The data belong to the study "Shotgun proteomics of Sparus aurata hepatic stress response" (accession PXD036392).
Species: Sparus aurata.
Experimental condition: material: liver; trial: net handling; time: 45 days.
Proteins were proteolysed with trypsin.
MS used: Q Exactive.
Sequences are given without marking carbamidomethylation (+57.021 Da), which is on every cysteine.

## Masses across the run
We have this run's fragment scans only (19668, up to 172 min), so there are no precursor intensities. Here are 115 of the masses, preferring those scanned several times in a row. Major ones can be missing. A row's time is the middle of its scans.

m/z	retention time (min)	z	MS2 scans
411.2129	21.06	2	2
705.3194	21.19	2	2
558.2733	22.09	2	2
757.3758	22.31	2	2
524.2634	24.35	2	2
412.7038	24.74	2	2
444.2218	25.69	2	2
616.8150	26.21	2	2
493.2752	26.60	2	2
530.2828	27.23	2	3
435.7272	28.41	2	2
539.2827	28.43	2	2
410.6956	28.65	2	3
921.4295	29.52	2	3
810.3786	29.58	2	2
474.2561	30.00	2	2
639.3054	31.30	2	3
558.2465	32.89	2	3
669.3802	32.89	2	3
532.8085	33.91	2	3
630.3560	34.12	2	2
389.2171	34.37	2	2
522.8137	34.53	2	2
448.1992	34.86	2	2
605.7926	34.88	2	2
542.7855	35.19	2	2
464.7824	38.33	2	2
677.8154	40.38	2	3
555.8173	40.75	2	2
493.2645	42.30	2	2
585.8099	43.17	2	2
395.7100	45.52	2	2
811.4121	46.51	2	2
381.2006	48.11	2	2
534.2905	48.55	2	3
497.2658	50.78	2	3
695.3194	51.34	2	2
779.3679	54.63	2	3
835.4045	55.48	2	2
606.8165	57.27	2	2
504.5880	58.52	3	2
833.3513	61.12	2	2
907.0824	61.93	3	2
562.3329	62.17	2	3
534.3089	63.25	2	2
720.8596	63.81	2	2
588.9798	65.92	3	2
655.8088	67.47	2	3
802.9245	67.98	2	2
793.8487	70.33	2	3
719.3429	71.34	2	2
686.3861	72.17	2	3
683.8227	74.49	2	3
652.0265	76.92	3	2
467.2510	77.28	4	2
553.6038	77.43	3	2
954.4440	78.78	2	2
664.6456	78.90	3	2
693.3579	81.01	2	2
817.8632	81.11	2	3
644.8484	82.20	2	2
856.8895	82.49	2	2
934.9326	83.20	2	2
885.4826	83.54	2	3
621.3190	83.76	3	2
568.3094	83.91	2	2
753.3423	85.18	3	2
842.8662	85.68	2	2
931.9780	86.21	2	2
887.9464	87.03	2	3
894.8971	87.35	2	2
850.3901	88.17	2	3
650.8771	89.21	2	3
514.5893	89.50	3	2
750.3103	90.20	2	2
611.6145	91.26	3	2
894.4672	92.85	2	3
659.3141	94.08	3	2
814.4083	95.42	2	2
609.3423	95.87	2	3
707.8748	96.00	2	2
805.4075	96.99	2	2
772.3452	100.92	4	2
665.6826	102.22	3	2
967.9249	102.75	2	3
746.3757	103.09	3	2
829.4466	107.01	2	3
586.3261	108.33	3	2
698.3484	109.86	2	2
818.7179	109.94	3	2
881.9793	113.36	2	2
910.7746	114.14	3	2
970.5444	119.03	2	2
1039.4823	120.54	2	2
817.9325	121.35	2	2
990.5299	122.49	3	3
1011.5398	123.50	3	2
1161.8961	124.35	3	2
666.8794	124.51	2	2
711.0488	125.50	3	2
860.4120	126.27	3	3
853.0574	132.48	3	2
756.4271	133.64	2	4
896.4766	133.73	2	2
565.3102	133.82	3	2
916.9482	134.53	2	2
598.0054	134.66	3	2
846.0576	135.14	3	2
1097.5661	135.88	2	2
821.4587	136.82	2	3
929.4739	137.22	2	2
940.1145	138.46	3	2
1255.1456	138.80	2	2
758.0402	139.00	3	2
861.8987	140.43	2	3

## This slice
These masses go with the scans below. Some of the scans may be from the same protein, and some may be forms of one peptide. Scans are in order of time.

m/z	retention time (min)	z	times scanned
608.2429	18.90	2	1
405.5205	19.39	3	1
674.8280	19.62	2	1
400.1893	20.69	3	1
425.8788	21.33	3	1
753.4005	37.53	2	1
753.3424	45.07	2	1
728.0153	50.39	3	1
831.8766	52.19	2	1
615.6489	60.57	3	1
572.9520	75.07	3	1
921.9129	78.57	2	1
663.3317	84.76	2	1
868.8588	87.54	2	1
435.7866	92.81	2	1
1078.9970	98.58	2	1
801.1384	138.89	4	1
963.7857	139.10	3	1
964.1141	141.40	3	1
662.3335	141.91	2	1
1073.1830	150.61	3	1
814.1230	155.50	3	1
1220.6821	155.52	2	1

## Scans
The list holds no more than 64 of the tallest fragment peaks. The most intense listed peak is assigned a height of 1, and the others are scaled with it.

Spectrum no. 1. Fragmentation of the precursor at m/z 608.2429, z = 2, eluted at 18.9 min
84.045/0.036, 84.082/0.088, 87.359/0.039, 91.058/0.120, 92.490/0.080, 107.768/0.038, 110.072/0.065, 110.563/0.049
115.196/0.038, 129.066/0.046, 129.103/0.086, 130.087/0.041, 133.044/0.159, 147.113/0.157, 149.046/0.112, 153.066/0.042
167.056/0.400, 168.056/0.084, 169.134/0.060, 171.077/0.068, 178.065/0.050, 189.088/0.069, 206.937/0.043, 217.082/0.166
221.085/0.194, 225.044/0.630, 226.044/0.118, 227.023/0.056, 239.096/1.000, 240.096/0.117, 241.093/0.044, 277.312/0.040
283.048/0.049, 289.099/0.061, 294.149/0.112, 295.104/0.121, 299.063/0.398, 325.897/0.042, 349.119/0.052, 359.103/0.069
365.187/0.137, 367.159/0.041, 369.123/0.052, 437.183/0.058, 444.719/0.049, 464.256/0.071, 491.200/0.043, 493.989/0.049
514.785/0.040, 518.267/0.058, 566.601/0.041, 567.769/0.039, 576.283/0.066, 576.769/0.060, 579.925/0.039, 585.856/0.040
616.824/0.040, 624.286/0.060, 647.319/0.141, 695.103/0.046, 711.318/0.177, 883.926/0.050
Hits:
- TDCQSCVAM[Oxidation]K | very high
Marked peaks: 147.11 y1+ +K, 294.15 y2+ +M[Oxidation], 365.19 y3+ +A, 464.26 y4+ +V, 624.29 y5+ +C, 711.32 y6+ +S, 217.08 b2+ +TD, 129.10 y1-H2O+, 130.09 y1-NH3+, 647.32 y6-CH4SO+, 491.20 y8-H2O++, 359.10 b3-H2O+, 189.09 a2+, 349.12 a3+, 84.05 immonium Q-NH3, 84.08 immonium K-NH3, 133.04 immonium C(cam)

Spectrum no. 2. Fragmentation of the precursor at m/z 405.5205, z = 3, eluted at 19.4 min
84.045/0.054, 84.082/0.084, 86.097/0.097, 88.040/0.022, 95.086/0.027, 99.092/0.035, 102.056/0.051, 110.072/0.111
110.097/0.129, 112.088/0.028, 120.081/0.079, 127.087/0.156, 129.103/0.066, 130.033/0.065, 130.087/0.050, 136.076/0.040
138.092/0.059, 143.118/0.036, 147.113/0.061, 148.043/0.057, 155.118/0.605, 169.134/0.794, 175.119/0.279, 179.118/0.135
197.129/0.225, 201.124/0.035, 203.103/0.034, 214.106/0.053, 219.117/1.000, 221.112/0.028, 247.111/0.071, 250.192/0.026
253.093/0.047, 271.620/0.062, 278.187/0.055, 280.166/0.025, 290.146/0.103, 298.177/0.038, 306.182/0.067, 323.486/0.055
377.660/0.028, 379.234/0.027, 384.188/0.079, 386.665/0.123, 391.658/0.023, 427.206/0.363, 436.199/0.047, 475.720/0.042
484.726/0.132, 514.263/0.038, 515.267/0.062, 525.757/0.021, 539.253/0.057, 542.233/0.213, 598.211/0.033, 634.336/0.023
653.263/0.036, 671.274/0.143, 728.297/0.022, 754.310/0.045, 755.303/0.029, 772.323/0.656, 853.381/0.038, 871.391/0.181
Hits:
- M[Oxidation]VPVTEDHDR | very high
Marked peaks: 175.12 y1+ +R, 290.15 y2+ +D, 427.21 y3+ +H, 214.11 y3++, 542.23 y4+ +D, 271.62 y4++, 671.27 y5+ +E, 772.32 y6+ +T, 386.67 y6++, 871.39 y7+ +V, 436.20 y7++, 484.73 y8++ +P, 323.49 y8+++, 247.11 b2+ +M[Oxidation]V, 653.26 y5-H2O+, 754.31 y6-H2O+, 755.30 y6-NH3+, 377.66 y6-H2O++, 853.38 y7-H2O+, 475.72 y8-H2O++, 280.17 b3-CH4SO+, 379.23 b4-CH4SO+, 219.12 a2+, 384.19 prec-CH4SO+++, 169.13 int(VP-CO), 197.13 int(VP), 201.12 int(VT), 253.09 int(DH), 298.18 int(PVT), 84.05 immonium E-H2O, 88.04 immonium D, 102.06 immonium E, 110.07 immonium H, 112.09 immonium R-NH3

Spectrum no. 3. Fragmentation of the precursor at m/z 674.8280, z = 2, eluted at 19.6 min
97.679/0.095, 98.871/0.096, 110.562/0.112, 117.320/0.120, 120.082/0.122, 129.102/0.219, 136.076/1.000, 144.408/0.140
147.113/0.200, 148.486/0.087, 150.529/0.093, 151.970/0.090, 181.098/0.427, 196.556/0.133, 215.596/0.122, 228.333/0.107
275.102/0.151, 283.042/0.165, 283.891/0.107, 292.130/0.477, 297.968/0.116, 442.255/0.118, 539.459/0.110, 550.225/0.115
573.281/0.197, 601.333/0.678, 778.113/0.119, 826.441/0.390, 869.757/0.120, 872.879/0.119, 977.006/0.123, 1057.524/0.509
Hits:
- YQSGSPQPSAAQK | high
Marked peaks: 147.11 y1+ +K, 601.33 y6+, 826.44 y8+ +PQ, 1057.52 y11+ +SGS, 292.13 b2+ +YQ, 129.10 y1-H2O+, 275.10 b2-NH3+, 136.08 immonium Y

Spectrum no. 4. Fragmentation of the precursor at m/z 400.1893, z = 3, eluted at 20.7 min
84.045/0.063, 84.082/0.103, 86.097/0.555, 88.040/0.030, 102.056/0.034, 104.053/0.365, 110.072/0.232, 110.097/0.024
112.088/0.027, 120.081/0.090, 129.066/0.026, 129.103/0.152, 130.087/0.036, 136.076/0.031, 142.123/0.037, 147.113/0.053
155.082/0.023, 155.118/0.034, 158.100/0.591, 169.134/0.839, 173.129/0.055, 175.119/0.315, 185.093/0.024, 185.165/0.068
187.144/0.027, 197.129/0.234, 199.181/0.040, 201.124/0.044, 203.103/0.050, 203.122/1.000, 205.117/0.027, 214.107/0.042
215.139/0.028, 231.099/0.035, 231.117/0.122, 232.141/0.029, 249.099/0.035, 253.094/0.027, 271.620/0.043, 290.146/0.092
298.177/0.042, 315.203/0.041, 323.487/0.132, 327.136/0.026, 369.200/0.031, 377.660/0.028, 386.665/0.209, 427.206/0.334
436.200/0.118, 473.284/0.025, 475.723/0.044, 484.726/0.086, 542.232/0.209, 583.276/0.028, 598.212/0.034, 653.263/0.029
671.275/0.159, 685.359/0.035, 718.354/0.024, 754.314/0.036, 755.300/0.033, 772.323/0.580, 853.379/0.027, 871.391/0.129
Against scan 2, the neutral mass is about 15.99 Da lighter. Recurring here: that scan's y4++, y5+, y6+, y6++, y7+, y7++, y8++ and y8+++. Shifted by that mass: that scan's b2+ to 231.12.
Hits:
- MVPVTEDHDR | very high
Marked peaks: 175.12 y1+ +R, 290.15 y2+ +D, 427.21 y3+ +H, 214.11 y3++, 542.23 y4+ +D, 271.62 y4++, 671.28 y5+ +E, 772.32 y6+ +T, 386.67 y6++, 871.39 y7+ +V, 436.20 y7++, 484.73 y8++ +P, 323.49 y8+++, 231.12 b2+ +MV, 653.26 y5-H2O+, 327.14 y5-H2O++, 754.31 y6-H2O+, 755.30 y6-NH3+, 377.66 y6-H2O++, 853.38 y7-H2O+, 475.72 y8-H2O++, 203.12 a2+, 169.13 int(VP-CO), 173.13 int(VT-CO), 197.13 int(VP), 201.12 int(VT), 203.10 int(TE-CO), 231.10 int(TE), 253.09 int(DH), 298.18 int(PVT), 84.05 immonium E-H2O, 88.04 immonium D, 102.06 immonium E, 104.05 immonium M, 110.07 immonium H, 112.09 immonium R-NH3

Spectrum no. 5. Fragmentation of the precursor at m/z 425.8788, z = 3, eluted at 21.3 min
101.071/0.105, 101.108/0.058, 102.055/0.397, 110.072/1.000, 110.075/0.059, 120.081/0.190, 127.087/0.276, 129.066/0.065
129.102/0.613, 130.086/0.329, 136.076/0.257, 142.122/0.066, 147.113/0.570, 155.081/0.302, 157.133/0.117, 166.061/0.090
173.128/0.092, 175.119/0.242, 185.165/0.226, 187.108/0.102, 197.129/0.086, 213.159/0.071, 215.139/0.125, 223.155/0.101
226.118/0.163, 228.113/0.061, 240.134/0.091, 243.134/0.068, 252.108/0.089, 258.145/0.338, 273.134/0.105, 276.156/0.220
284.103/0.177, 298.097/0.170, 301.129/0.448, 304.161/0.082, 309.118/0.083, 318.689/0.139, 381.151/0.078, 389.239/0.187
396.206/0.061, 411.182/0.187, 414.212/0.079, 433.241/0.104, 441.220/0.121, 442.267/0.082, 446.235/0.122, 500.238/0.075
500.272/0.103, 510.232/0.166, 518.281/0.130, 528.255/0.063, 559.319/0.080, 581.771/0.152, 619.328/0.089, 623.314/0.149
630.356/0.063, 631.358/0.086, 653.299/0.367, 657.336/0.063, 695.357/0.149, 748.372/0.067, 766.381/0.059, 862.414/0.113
Hits:
- LYHNETEIEK | very high
Marked peaks: 147.11 y1+ +K, 276.16 y2+ +E, 389.24 y3+ +I, 518.28 y4+ +E, 619.33 y5+ +T, 748.37 y6+ +E, 862.41 y7+ +N, 500.24 y8++ +H, 581.77 y9++ +Y, 414.21 b3+ +LYH, 528.26 b4+ +N, 129.10 y1-H2O+, 130.09 y1-NH3+, 258.15 y2-H2O+, 500.27 y4-H2O+, 396.21 b3-H2O+, 381.15 int(HNE), 101.11 immonium K, 102.06 immonium E, 110.07 immonium H, 136.08 immonium Y

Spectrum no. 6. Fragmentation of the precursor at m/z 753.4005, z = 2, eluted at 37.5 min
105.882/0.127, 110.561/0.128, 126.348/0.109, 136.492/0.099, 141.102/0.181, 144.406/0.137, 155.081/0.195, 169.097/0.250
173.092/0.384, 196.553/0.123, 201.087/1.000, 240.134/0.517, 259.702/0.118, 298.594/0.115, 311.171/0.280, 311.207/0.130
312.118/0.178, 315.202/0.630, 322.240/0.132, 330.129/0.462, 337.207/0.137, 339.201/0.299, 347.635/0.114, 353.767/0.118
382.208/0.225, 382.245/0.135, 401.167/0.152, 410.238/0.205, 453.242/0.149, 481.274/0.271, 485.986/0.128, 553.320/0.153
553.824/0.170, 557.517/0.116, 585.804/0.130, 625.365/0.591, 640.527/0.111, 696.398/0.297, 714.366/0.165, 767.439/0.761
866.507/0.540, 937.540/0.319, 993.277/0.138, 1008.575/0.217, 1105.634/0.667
Hits:
- AEEAPAAVAAPAAAPAK | very high
Marked peaks: 315.20 y3+ +PAK, 625.37 y7+, 696.40 y8+ +A, 767.44 y9+ +A, 866.51 y10+ +V, 937.54 y11+ +A, 1008.58 y12+ +A, 1105.63 y13+ +P, 553.32 y13++, 201.09 b2+ +AE, 330.13 b3+ +E, 401.17 b4+ +A, 312.12 b3-H2O+, 173.09 a2+, 141.10 int(AP-CO), 169.10 int(AP), 240.13 int(APA), 311.17 int(APAA), 339.20 int(PAAV), 410.24 int(PAAVA), 481.27 int(PAAVAA), 553.82 y13++ M+1

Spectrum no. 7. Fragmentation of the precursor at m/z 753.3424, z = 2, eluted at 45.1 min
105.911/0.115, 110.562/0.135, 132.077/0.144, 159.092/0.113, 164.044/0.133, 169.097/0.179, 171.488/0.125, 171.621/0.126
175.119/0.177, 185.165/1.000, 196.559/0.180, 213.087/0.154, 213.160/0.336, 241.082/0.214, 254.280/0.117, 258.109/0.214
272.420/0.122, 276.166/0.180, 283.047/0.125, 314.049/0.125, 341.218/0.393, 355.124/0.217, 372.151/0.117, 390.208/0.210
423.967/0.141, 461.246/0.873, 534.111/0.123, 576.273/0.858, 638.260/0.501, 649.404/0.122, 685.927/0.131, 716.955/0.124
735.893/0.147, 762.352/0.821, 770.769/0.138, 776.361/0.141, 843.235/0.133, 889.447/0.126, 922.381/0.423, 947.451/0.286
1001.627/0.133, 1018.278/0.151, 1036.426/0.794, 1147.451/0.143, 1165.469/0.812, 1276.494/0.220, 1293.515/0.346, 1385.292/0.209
Hits:
- VIQENCWDANTR | very high
Marked peaks: 175.12 y1+ +R, 276.17 y2+ +T, 390.21 y3+ +N, 461.25 y4+ +A, 576.27 y5+ +D, 762.35 y6+ +W, 922.38 y7+ +C, 1036.43 y8+ +N, 1165.47 y9+ +E, 1293.52 y10+ +Q, 213.16 b2+ +VI, 341.22 b3+ +Q, 1147.45 y9-H2O+, 1276.49 y10-NH3+, 638.26 y10-H2O++, 185.17 a2+, 258.11 int(QE), 372.15 int(QEN), 159.09 immonium W

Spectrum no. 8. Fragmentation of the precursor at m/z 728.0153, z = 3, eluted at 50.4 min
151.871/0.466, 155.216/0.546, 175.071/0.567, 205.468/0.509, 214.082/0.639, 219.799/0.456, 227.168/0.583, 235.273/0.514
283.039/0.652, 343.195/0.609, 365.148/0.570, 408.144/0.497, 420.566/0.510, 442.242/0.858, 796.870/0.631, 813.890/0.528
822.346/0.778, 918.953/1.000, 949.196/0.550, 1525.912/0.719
Hits:
- SSGNPICSIHDQGAGGNGNVLK | low
Marked peaks: 813.89 y16++, 918.95 y18++ +PI, 175.07 b2+ +SS, 214.08 b3-H2O+

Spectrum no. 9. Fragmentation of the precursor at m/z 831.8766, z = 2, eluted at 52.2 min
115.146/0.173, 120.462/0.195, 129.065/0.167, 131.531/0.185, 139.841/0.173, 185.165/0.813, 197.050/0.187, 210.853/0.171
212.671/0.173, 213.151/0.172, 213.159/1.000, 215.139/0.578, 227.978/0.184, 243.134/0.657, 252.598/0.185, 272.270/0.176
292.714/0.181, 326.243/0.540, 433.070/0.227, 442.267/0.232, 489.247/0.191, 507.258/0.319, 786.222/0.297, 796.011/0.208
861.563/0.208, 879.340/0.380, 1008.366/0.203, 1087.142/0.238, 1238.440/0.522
Hits:
- IVLVDDEGGSGDESDR | high
Marked peaks: 879.34 y9+, 1238.44 y12+ +DDE, 213.16 b2+ +IV, 326.24 b3+ +L, 185.17 a2+

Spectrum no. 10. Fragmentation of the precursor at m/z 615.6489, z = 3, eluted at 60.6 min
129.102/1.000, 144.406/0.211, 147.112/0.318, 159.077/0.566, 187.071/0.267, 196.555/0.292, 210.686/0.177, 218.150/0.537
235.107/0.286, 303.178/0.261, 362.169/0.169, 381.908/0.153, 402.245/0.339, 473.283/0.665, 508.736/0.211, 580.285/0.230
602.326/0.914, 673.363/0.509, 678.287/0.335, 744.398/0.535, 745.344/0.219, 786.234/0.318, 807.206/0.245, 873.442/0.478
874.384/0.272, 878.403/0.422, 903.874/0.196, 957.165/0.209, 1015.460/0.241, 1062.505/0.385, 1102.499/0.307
Hits:
- KVDFVAGLHTVCGAGDAK | high
Marked peaks: 147.11 y1+ +K, 218.15 y2+ +A, 678.29 y7+, 878.40 y9+ +TV, 1015.46 y10+ +H, 129.10 y1-H2O+
Probably mixed in: DATDDRVTVEAAEAVQR (3+), giving 187.07 b2+, 303.18 y2+, 402.25 y3+, 473.28 y4+, 602.33 y5+, 673.36 y6+, 744.40 y7+, 873.44 y8+, 874.38 b8+, 1102.50 b10+

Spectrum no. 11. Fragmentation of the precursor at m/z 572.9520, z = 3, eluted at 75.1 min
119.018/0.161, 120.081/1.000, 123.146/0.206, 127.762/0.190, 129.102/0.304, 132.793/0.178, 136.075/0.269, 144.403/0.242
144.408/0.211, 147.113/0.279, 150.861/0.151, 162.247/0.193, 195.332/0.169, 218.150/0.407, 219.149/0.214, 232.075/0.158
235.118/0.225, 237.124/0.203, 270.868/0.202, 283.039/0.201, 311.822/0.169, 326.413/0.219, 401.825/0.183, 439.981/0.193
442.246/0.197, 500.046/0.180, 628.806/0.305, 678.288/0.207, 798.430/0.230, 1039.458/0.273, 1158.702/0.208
Against scan 10, this peptide measures about 128.09 Da lighter. The peaks in common include scan 10's y1+, y2+ and y7+.
Hits:
- VDFVAGLHTVCGAGDAK | high
Marked peaks: 147.11 y1+ +K, 218.15 y2+ +A, 678.29 y7+, 628.81 b12++, 129.10 y1-H2O+, 120.08 immonium F

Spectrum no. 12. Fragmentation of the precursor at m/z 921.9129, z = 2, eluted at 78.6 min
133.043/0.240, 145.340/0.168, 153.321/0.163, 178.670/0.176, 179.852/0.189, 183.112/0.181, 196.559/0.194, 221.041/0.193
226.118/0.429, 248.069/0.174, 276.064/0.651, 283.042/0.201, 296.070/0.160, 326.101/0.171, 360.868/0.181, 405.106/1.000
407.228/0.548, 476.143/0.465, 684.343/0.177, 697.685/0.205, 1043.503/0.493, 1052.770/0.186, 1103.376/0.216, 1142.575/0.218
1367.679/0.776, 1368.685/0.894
Hits:
- CDEAPQVTDATFTPYK | high
Marked peaks: 407.23 y3+ +PYK, 1043.50 y9+, 1142.58 y10+ +V, 1367.68 y12+ +PQ, 684.34 y12++, 276.06 b2+ +CD, 405.11 b3+ +E, 476.14 b4+ +A, 133.04 a1+, 248.07 a2+, 226.12 int(PQ), 1368.69 y12+ M+1

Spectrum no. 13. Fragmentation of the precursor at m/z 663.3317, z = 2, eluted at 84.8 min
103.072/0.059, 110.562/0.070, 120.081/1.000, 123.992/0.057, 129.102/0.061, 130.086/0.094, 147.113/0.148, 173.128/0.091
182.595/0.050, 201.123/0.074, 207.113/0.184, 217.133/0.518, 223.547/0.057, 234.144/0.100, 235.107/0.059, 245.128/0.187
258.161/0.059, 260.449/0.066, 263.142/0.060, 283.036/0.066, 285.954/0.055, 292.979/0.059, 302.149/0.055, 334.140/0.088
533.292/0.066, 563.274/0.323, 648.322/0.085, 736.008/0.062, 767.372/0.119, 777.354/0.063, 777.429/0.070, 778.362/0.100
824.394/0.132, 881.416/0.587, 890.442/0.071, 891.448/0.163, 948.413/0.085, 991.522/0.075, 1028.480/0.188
Hits:
- ISPFGGPYCISK | very high
Marked peaks: 147.11 y1+ +K, 234.14 y2+ +S, 767.37 y6+, 824.39 y7+ +G, 881.42 y8+ +G, 1028.48 y9+ +F, 563.27 y10++ +P, 201.12 b2+ +IS, 129.10 y1-H2O+, 130.09 y1-NH3+, 173.13 a2+, 217.13 int(PF-CO), 245.13 int(PF), 302.15 int(PFG), 120.08 immonium F
Probably mixed in: ADFVLEDGTLDK (2+), giving 334.14 b3+, 533.29 y5+, 648.32 y6+, 890.44 y8+

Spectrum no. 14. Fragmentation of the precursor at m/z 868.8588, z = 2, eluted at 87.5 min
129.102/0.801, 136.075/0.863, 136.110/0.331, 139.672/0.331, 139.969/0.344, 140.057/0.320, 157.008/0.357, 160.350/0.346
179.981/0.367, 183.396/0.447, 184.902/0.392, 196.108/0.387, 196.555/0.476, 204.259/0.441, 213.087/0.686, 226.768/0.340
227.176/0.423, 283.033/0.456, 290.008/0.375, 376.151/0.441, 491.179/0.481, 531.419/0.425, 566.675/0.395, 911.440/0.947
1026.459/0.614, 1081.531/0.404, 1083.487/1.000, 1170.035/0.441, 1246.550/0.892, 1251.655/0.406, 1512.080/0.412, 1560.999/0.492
Hits:
- DPYDYGDVVQYSCR | moderate
Marked peaks: 911.44 y7+, 1026.46 y8+ +D, 1083.49 y9+ +G, 1246.55 y10+ +Y, 213.09 b2+ +DP, 376.15 b3+ +Y, 491.18 b4+ +D, 136.08 immonium Y

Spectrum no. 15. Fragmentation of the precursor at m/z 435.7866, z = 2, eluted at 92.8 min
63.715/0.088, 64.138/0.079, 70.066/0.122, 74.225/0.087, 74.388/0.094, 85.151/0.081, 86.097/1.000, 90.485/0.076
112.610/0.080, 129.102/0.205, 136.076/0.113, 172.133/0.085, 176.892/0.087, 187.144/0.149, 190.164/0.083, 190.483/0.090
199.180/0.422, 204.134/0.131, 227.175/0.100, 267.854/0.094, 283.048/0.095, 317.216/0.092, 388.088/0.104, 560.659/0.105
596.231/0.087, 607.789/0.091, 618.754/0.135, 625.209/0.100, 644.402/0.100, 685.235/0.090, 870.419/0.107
Hits:
- LLIDVIGK | high
Marked peaks: 204.13 y2+ +GK, 317.22 y3+ +I, 644.40 y6+ +IDV, 227.18 b2+ +LL, 129.10 y1-H2O+, 199.18 a2+, 86.10 immonium L/I

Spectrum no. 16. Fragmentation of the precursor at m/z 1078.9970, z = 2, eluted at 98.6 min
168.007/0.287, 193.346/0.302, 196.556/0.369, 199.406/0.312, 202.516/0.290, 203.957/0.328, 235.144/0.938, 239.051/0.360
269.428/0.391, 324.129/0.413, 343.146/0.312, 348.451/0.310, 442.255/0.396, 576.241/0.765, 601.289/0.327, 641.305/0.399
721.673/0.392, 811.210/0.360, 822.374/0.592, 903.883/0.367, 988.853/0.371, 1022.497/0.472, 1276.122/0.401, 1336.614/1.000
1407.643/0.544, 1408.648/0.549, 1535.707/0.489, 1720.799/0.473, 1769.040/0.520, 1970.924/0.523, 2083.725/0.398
Hits:
- YVSSGAGGAAAQDSLFVADHAY | high
Marked peaks: 576.24 y5+, 822.37 y7+ +FV, 1022.50 y9+ +SL, 1336.61 y12+ +AQD, 1407.64 y13+ +A, 1535.71 y15+ +GA, 1720.80 y18+ +GAG, 235.14 a2+, 324.13 int(ADH), 1408.65 y13+ M+1

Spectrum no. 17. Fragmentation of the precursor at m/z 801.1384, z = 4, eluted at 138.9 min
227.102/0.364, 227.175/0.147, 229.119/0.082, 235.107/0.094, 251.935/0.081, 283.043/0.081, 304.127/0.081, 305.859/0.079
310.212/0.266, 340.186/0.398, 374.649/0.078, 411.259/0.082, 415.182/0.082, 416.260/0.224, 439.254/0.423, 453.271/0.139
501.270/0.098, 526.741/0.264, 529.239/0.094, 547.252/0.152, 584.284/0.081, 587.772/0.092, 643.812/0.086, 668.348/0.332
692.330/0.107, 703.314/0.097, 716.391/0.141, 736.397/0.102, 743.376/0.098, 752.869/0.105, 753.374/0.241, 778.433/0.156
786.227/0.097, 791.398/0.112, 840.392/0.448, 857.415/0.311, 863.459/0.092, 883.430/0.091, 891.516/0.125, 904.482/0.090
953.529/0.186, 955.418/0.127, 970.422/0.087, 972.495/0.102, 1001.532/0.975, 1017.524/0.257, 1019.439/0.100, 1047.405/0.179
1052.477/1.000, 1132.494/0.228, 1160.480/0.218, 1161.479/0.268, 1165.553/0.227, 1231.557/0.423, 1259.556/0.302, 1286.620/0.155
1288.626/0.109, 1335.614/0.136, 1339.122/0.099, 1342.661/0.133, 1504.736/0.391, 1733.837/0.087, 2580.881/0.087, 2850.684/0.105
Hits:
- YASICQ[Ammonia-loss]M[Oxidation]HGIVPIVEPEILPDGDHDLQR | very low
Marked peaks: 416.26 y3+ +LQR, 668.35 y5+ +HD, 840.39 y7+ +GD, 955.42 y8+ +D, 1052.48 y9+ +P, 526.74 y9++, 1165.55 y10+ +L, 1504.74 y13+ +PEI, 752.87 y13++, 235.11 b2+ +YA, 1047.41 b9+, 1160.48 b10+ +I, 1259.56 b11+ +V, 304.13 b3-H2O+, 1132.49 a10+, 1231.56 a11+, 310.21 int(IVP), 340.19 int(PEI), 439.25 int(PIVE), 453.27 int(PEIL), 1161.48 b10+ M+1

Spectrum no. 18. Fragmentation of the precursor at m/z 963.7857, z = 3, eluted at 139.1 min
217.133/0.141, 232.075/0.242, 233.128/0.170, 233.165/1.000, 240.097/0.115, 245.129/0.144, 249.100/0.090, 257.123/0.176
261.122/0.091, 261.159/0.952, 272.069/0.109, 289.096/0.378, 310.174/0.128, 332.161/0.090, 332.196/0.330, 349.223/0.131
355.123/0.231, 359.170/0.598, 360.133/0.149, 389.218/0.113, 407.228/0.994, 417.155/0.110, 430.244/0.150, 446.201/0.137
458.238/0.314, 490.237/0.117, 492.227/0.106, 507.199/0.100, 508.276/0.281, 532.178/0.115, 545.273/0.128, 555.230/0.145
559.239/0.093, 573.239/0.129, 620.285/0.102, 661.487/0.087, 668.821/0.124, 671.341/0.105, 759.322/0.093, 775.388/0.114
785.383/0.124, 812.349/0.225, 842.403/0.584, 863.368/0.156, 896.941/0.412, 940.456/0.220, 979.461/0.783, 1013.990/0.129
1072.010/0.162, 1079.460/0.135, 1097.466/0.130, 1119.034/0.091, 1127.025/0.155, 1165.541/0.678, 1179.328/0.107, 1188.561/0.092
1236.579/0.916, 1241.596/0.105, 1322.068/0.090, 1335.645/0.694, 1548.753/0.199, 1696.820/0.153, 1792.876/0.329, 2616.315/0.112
Hits:
- LFACQQDFSPFNVVAWHGNYTPYK | very high
Marked peaks: 310.17 y2+ +YK, 407.23 y3+ +P, 508.28 y4+ +T, 671.34 y5+ +Y, 785.38 y6+ +N, 842.40 y7+ +G, 979.46 y8+ +H, 490.24 y8++, 1165.54 y9+ +W, 1236.58 y10+ +A, 1335.65 y11+ +V, 1548.75 y13+ +NV, 1792.88 y15+ +PF, 896.94 y15++, 940.46 y16++ +S, 1013.99 y17++ +F, 261.16 b2+ +LF, 332.20 b3+ +A, 492.23 b4+ +C, 620.29 b5+ +Q, 863.37 b7+ +QD, 1097.47 b9+ +FS, 389.22 y3-H2O+, 1127.03 y19-NH3++, 1079.46 b9-H2O+, 233.17 a2+, 217.13 int(PF-CO), 232.08 int(AC), 233.13 int(PY-CO), 245.13 int(PF), 257.12 int(QQ), 261.12 int(PY), 289.10 int(CQ), 332.16 int(FSP), 359.17 int(PFN), 360.13 int(ACQ), 417.16 int(CQQ), 446.20 int(SPFN), 458.24 int(PFNV), 507.20 int(FACQ), 532.18 int(CQQD)

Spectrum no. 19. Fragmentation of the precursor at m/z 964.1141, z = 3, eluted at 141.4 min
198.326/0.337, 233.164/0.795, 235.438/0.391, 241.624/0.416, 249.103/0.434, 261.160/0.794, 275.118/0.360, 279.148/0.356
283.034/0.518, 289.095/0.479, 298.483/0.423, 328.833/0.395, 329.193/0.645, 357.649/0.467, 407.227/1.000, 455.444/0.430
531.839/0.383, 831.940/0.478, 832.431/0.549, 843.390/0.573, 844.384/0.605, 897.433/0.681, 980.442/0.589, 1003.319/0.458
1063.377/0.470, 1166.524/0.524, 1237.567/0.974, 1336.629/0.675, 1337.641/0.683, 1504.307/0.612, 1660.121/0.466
Against scan 18, this peptide measures about 0.99 Da heavier. The peaks in common include that scan's b2+ and y3+. Shifted by that mass: that scan's y7+ to 843.39, y8+ to 980.44, y9+ to 1166.52, y10+ to 1237.57, y11+ to 1336.63.
Hits:
- LFACQQDFSPFNVVAWHGN[Deamidated]YTPYK | high
Marked peaks: 407.23 y3+ +PYK, 843.39 y7+, 980.44 y8+ +H, 1166.52 y9+ +W, 1237.57 y10+ +A, 1336.63 y11+ +V, 897.43 y15++, 261.16 b2+ +LF, 233.16 a2+, 1337.64 y11+ M+1

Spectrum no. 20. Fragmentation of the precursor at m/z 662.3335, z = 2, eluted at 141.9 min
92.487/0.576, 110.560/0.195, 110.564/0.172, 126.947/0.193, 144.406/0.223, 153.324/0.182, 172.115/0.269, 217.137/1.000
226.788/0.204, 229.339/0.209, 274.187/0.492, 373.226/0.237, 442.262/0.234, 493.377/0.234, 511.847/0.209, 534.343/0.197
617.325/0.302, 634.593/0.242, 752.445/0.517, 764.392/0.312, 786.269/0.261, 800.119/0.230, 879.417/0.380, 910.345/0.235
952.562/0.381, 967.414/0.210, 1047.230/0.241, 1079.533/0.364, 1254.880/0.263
Hits:
- MLSLDFLDDVR | very high
Marked peaks: 274.19 y2+ +VR, 617.33 y5+ +LDD, 764.39 y6+ +F, 879.42 y7+ +D, 1079.53 y9+ +SL, 217.14 a2+

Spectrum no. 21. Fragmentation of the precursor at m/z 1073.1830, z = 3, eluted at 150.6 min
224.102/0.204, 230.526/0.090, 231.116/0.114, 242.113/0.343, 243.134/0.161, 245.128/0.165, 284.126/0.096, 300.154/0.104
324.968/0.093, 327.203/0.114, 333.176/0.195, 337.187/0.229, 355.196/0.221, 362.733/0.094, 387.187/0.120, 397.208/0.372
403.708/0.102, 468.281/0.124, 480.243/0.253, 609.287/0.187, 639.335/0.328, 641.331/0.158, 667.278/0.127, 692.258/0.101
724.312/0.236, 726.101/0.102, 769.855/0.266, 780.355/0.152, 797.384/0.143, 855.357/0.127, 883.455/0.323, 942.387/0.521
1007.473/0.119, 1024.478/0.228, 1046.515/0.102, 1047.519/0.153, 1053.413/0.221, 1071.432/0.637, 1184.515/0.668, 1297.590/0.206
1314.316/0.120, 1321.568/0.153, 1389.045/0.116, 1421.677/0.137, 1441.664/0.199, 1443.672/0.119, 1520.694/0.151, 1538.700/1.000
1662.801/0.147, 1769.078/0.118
Hits:
- VMLGTDYPFP[Oxidation]LGELEPGSLIESMDEFDAK selected as M+1 | high
- VMLGTDYP[Oxidation]FPLGELEPGSLIESMDEFDAK selected as M+1 | very low
These differ only in where the modification sits.
Marked peaks, assuming the first: 333.18 y3+ +DAK, 480.24 y4+ +F, 609.29 y5+ +E, 724.31 y6+ +D, 855.36 y7+ +M, 942.39 y8+ +S, 1071.43 y9+ +E, 1184.52 y10+ +I, 1297.59 y11+ +L, 1441.66 y13+ +GS, 1538.70 y14+ +P, 769.86 y14++, 231.12 b2+ +VM, 780.36 b7+, 1024.48 b9+ +PF, 1053.41 y9-H2O+, 1520.69 y14-H2O+, 224.10 int(PGS-H2O), 242.11 int(PGS), 243.13 int(EL), 245.13 int(PF), 284.13 int(EPG), 300.15 int(LGE), 355.20 int(PGSL), 387.19 int(LGTD), 397.21 int(LEPG), 468.28 int(PGSLI)

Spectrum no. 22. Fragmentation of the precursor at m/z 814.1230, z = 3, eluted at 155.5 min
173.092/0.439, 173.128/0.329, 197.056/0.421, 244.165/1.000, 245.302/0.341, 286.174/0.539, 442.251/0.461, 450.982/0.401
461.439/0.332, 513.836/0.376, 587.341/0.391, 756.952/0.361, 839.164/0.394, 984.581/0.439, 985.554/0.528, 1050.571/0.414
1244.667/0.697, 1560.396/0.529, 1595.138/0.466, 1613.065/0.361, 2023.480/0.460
Hits:
- TALLDAAGVASLLSTAEAVVTEIPK | high
Marked peaks: 244.17 y2+ +PK, 587.34 y5+ +TEI, 985.55 y9+, 1244.67 y12+ +STA, 173.09 b2+ +TA, 286.17 b3+ +L

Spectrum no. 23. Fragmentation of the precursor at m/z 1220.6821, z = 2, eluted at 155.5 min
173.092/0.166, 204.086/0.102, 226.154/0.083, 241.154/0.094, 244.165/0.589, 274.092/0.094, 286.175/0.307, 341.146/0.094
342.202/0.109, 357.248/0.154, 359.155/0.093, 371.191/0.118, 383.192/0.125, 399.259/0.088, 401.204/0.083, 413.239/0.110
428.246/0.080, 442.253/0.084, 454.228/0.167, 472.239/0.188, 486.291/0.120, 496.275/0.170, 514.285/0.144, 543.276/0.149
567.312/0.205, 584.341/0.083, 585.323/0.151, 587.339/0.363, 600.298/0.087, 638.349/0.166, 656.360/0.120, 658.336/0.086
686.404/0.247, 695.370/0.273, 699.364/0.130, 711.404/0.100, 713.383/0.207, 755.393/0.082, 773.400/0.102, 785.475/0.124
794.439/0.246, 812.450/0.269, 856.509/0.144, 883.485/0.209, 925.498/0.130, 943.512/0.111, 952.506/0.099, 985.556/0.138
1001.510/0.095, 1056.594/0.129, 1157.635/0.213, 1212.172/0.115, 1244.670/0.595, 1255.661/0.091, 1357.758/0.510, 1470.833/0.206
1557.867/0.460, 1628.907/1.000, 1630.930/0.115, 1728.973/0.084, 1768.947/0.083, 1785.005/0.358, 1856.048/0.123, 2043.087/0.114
Same neutral mass as scan 22, at another charge and at about the same time. Shared peaks include that scan's b2+, b3+, y2+, y5+, y9+ and y12+.
Hits:
- TALLDAAGVASLLSTAEAVVTEIPK | very high
Marked peaks: 244.17 y2+ +PK, 357.25 y3+ +I, 486.29 y4+ +E, 587.34 y5+ +T, 686.40 y6+ +V, 785.48 y7+ +V, 856.51 y8+ +A, 985.56 y9+ +E, 1056.59 y10+ +A, 1157.64 y11+ +T, 1244.67 y12+ +S, 1357.76 y13+ +L, 1470.83 y14+ +L, 1557.87 y15+ +S, 1628.91 y16+ +A, 1785.01 y18+ +GV, 1856.05 y19+ +A, 173.09 b2+ +TA, 286.18 b3+ +L, 399.26 b4+ +L, 514.29 b5+ +D, 585.32 b6+ +A, 656.36 b7+ +A, 713.38 b8+ +G, 812.45 b9+ +V, 883.49 b10+ +A, 226.15 y2-H2O+, 496.28 b5-H2O+, 567.31 b6-H2O+, 638.35 b7-H2O+, 695.37 b8-H2O+, 794.44 b9-H2O+, 952.51 b11-H2O+, 1212.17 prec-NH3++, 342.20 int(LLD), 371.19 int(LDAA), 413.24 int(ALLD)

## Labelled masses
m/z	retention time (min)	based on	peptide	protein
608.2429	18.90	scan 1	TDCQSCVAM[Oxidation]K	PLXNB2
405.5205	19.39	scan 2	M[Oxidation]VPVTEDHDR	BLVRB
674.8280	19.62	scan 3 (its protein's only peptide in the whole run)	YQSGSPQPSAAQK	TIMM21 (rests on one peptide)
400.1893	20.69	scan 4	MVPVTEDHDR	BLVRB
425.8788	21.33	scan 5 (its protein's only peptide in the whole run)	LYHNETEIEK	SMC1A (rests on one peptide)
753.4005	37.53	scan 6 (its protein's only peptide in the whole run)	AEEAPAAVAAPAAAPAK	Histone H1 (A0A671WRX3) (rests on one peptide)
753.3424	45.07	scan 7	VIQENCWDANTR	ACMSD
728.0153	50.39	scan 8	SSGNPICSIHDQGAGGNGNVLK (uncertain)	PFAS, if the peptide is right
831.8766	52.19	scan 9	IVLVDDEGGSGDESDR	PFAS
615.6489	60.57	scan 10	KVDFVAGLHTVCGAGDAK	HGD
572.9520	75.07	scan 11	VDFVAGLHTVCGAGDAK	HGD
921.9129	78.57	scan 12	CDEAPQVTDATFTPYK	C4b-binding protein alpha chain-like (A0A671WA08)
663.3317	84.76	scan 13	ISPFGGPYCISK	DHRS9
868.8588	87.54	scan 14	DPYDYGDVVQYSCR (uncertain)	C4b-binding protein alpha chain-like (A0A671WA08), if the peptide is right
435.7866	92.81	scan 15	LLIDVIGK	ACMSD
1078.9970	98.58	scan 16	YVSSGAGGAAAQDSLFVADHAY	ALDOA
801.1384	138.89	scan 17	YASICQ[Ammonia-loss]M[Oxidation]HGIVPIVEPEILPDGDHDLQR (only a guess)	ALDOA, if the peptide is right
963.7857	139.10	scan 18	LFACQQDFSPFNVVAWHGNYTPYK	HGD
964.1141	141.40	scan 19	LFACQQDFSPFNVVAWHGN[Deamidated]YTPYK	HGD
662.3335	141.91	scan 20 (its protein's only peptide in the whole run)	MLSLDFLDDVR	SEC11A (rests on one peptide)
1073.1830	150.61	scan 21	VMLGTDYPFP[Oxidation]LGELEPGSLIESMDEFDAK selected as M+1 (site uncertain)	ACMSD
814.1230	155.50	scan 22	TALLDAAGVASLLSTAEAVVTEIPK	HSPD1
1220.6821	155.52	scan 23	TALLDAAGVASLLSTAEAVVTEIPK	HSPD1

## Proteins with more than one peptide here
- Scans 7, 15 and 21: 3 peptides of 2-amino-3-carboxymuconate-6-semialdehyde decarboxylase (ACMSD, A0A671VSR5). These scans cover residues 48-59, 276-283 and 286-314 of its 336 residues.
- Scans 10, 11, 18 and 19: 3 peptides of Homogentisate 1,2-dioxygenase (HGD, A0A671WMF0). These scans cover residues 109-126 and 263-286 of its 453 residues.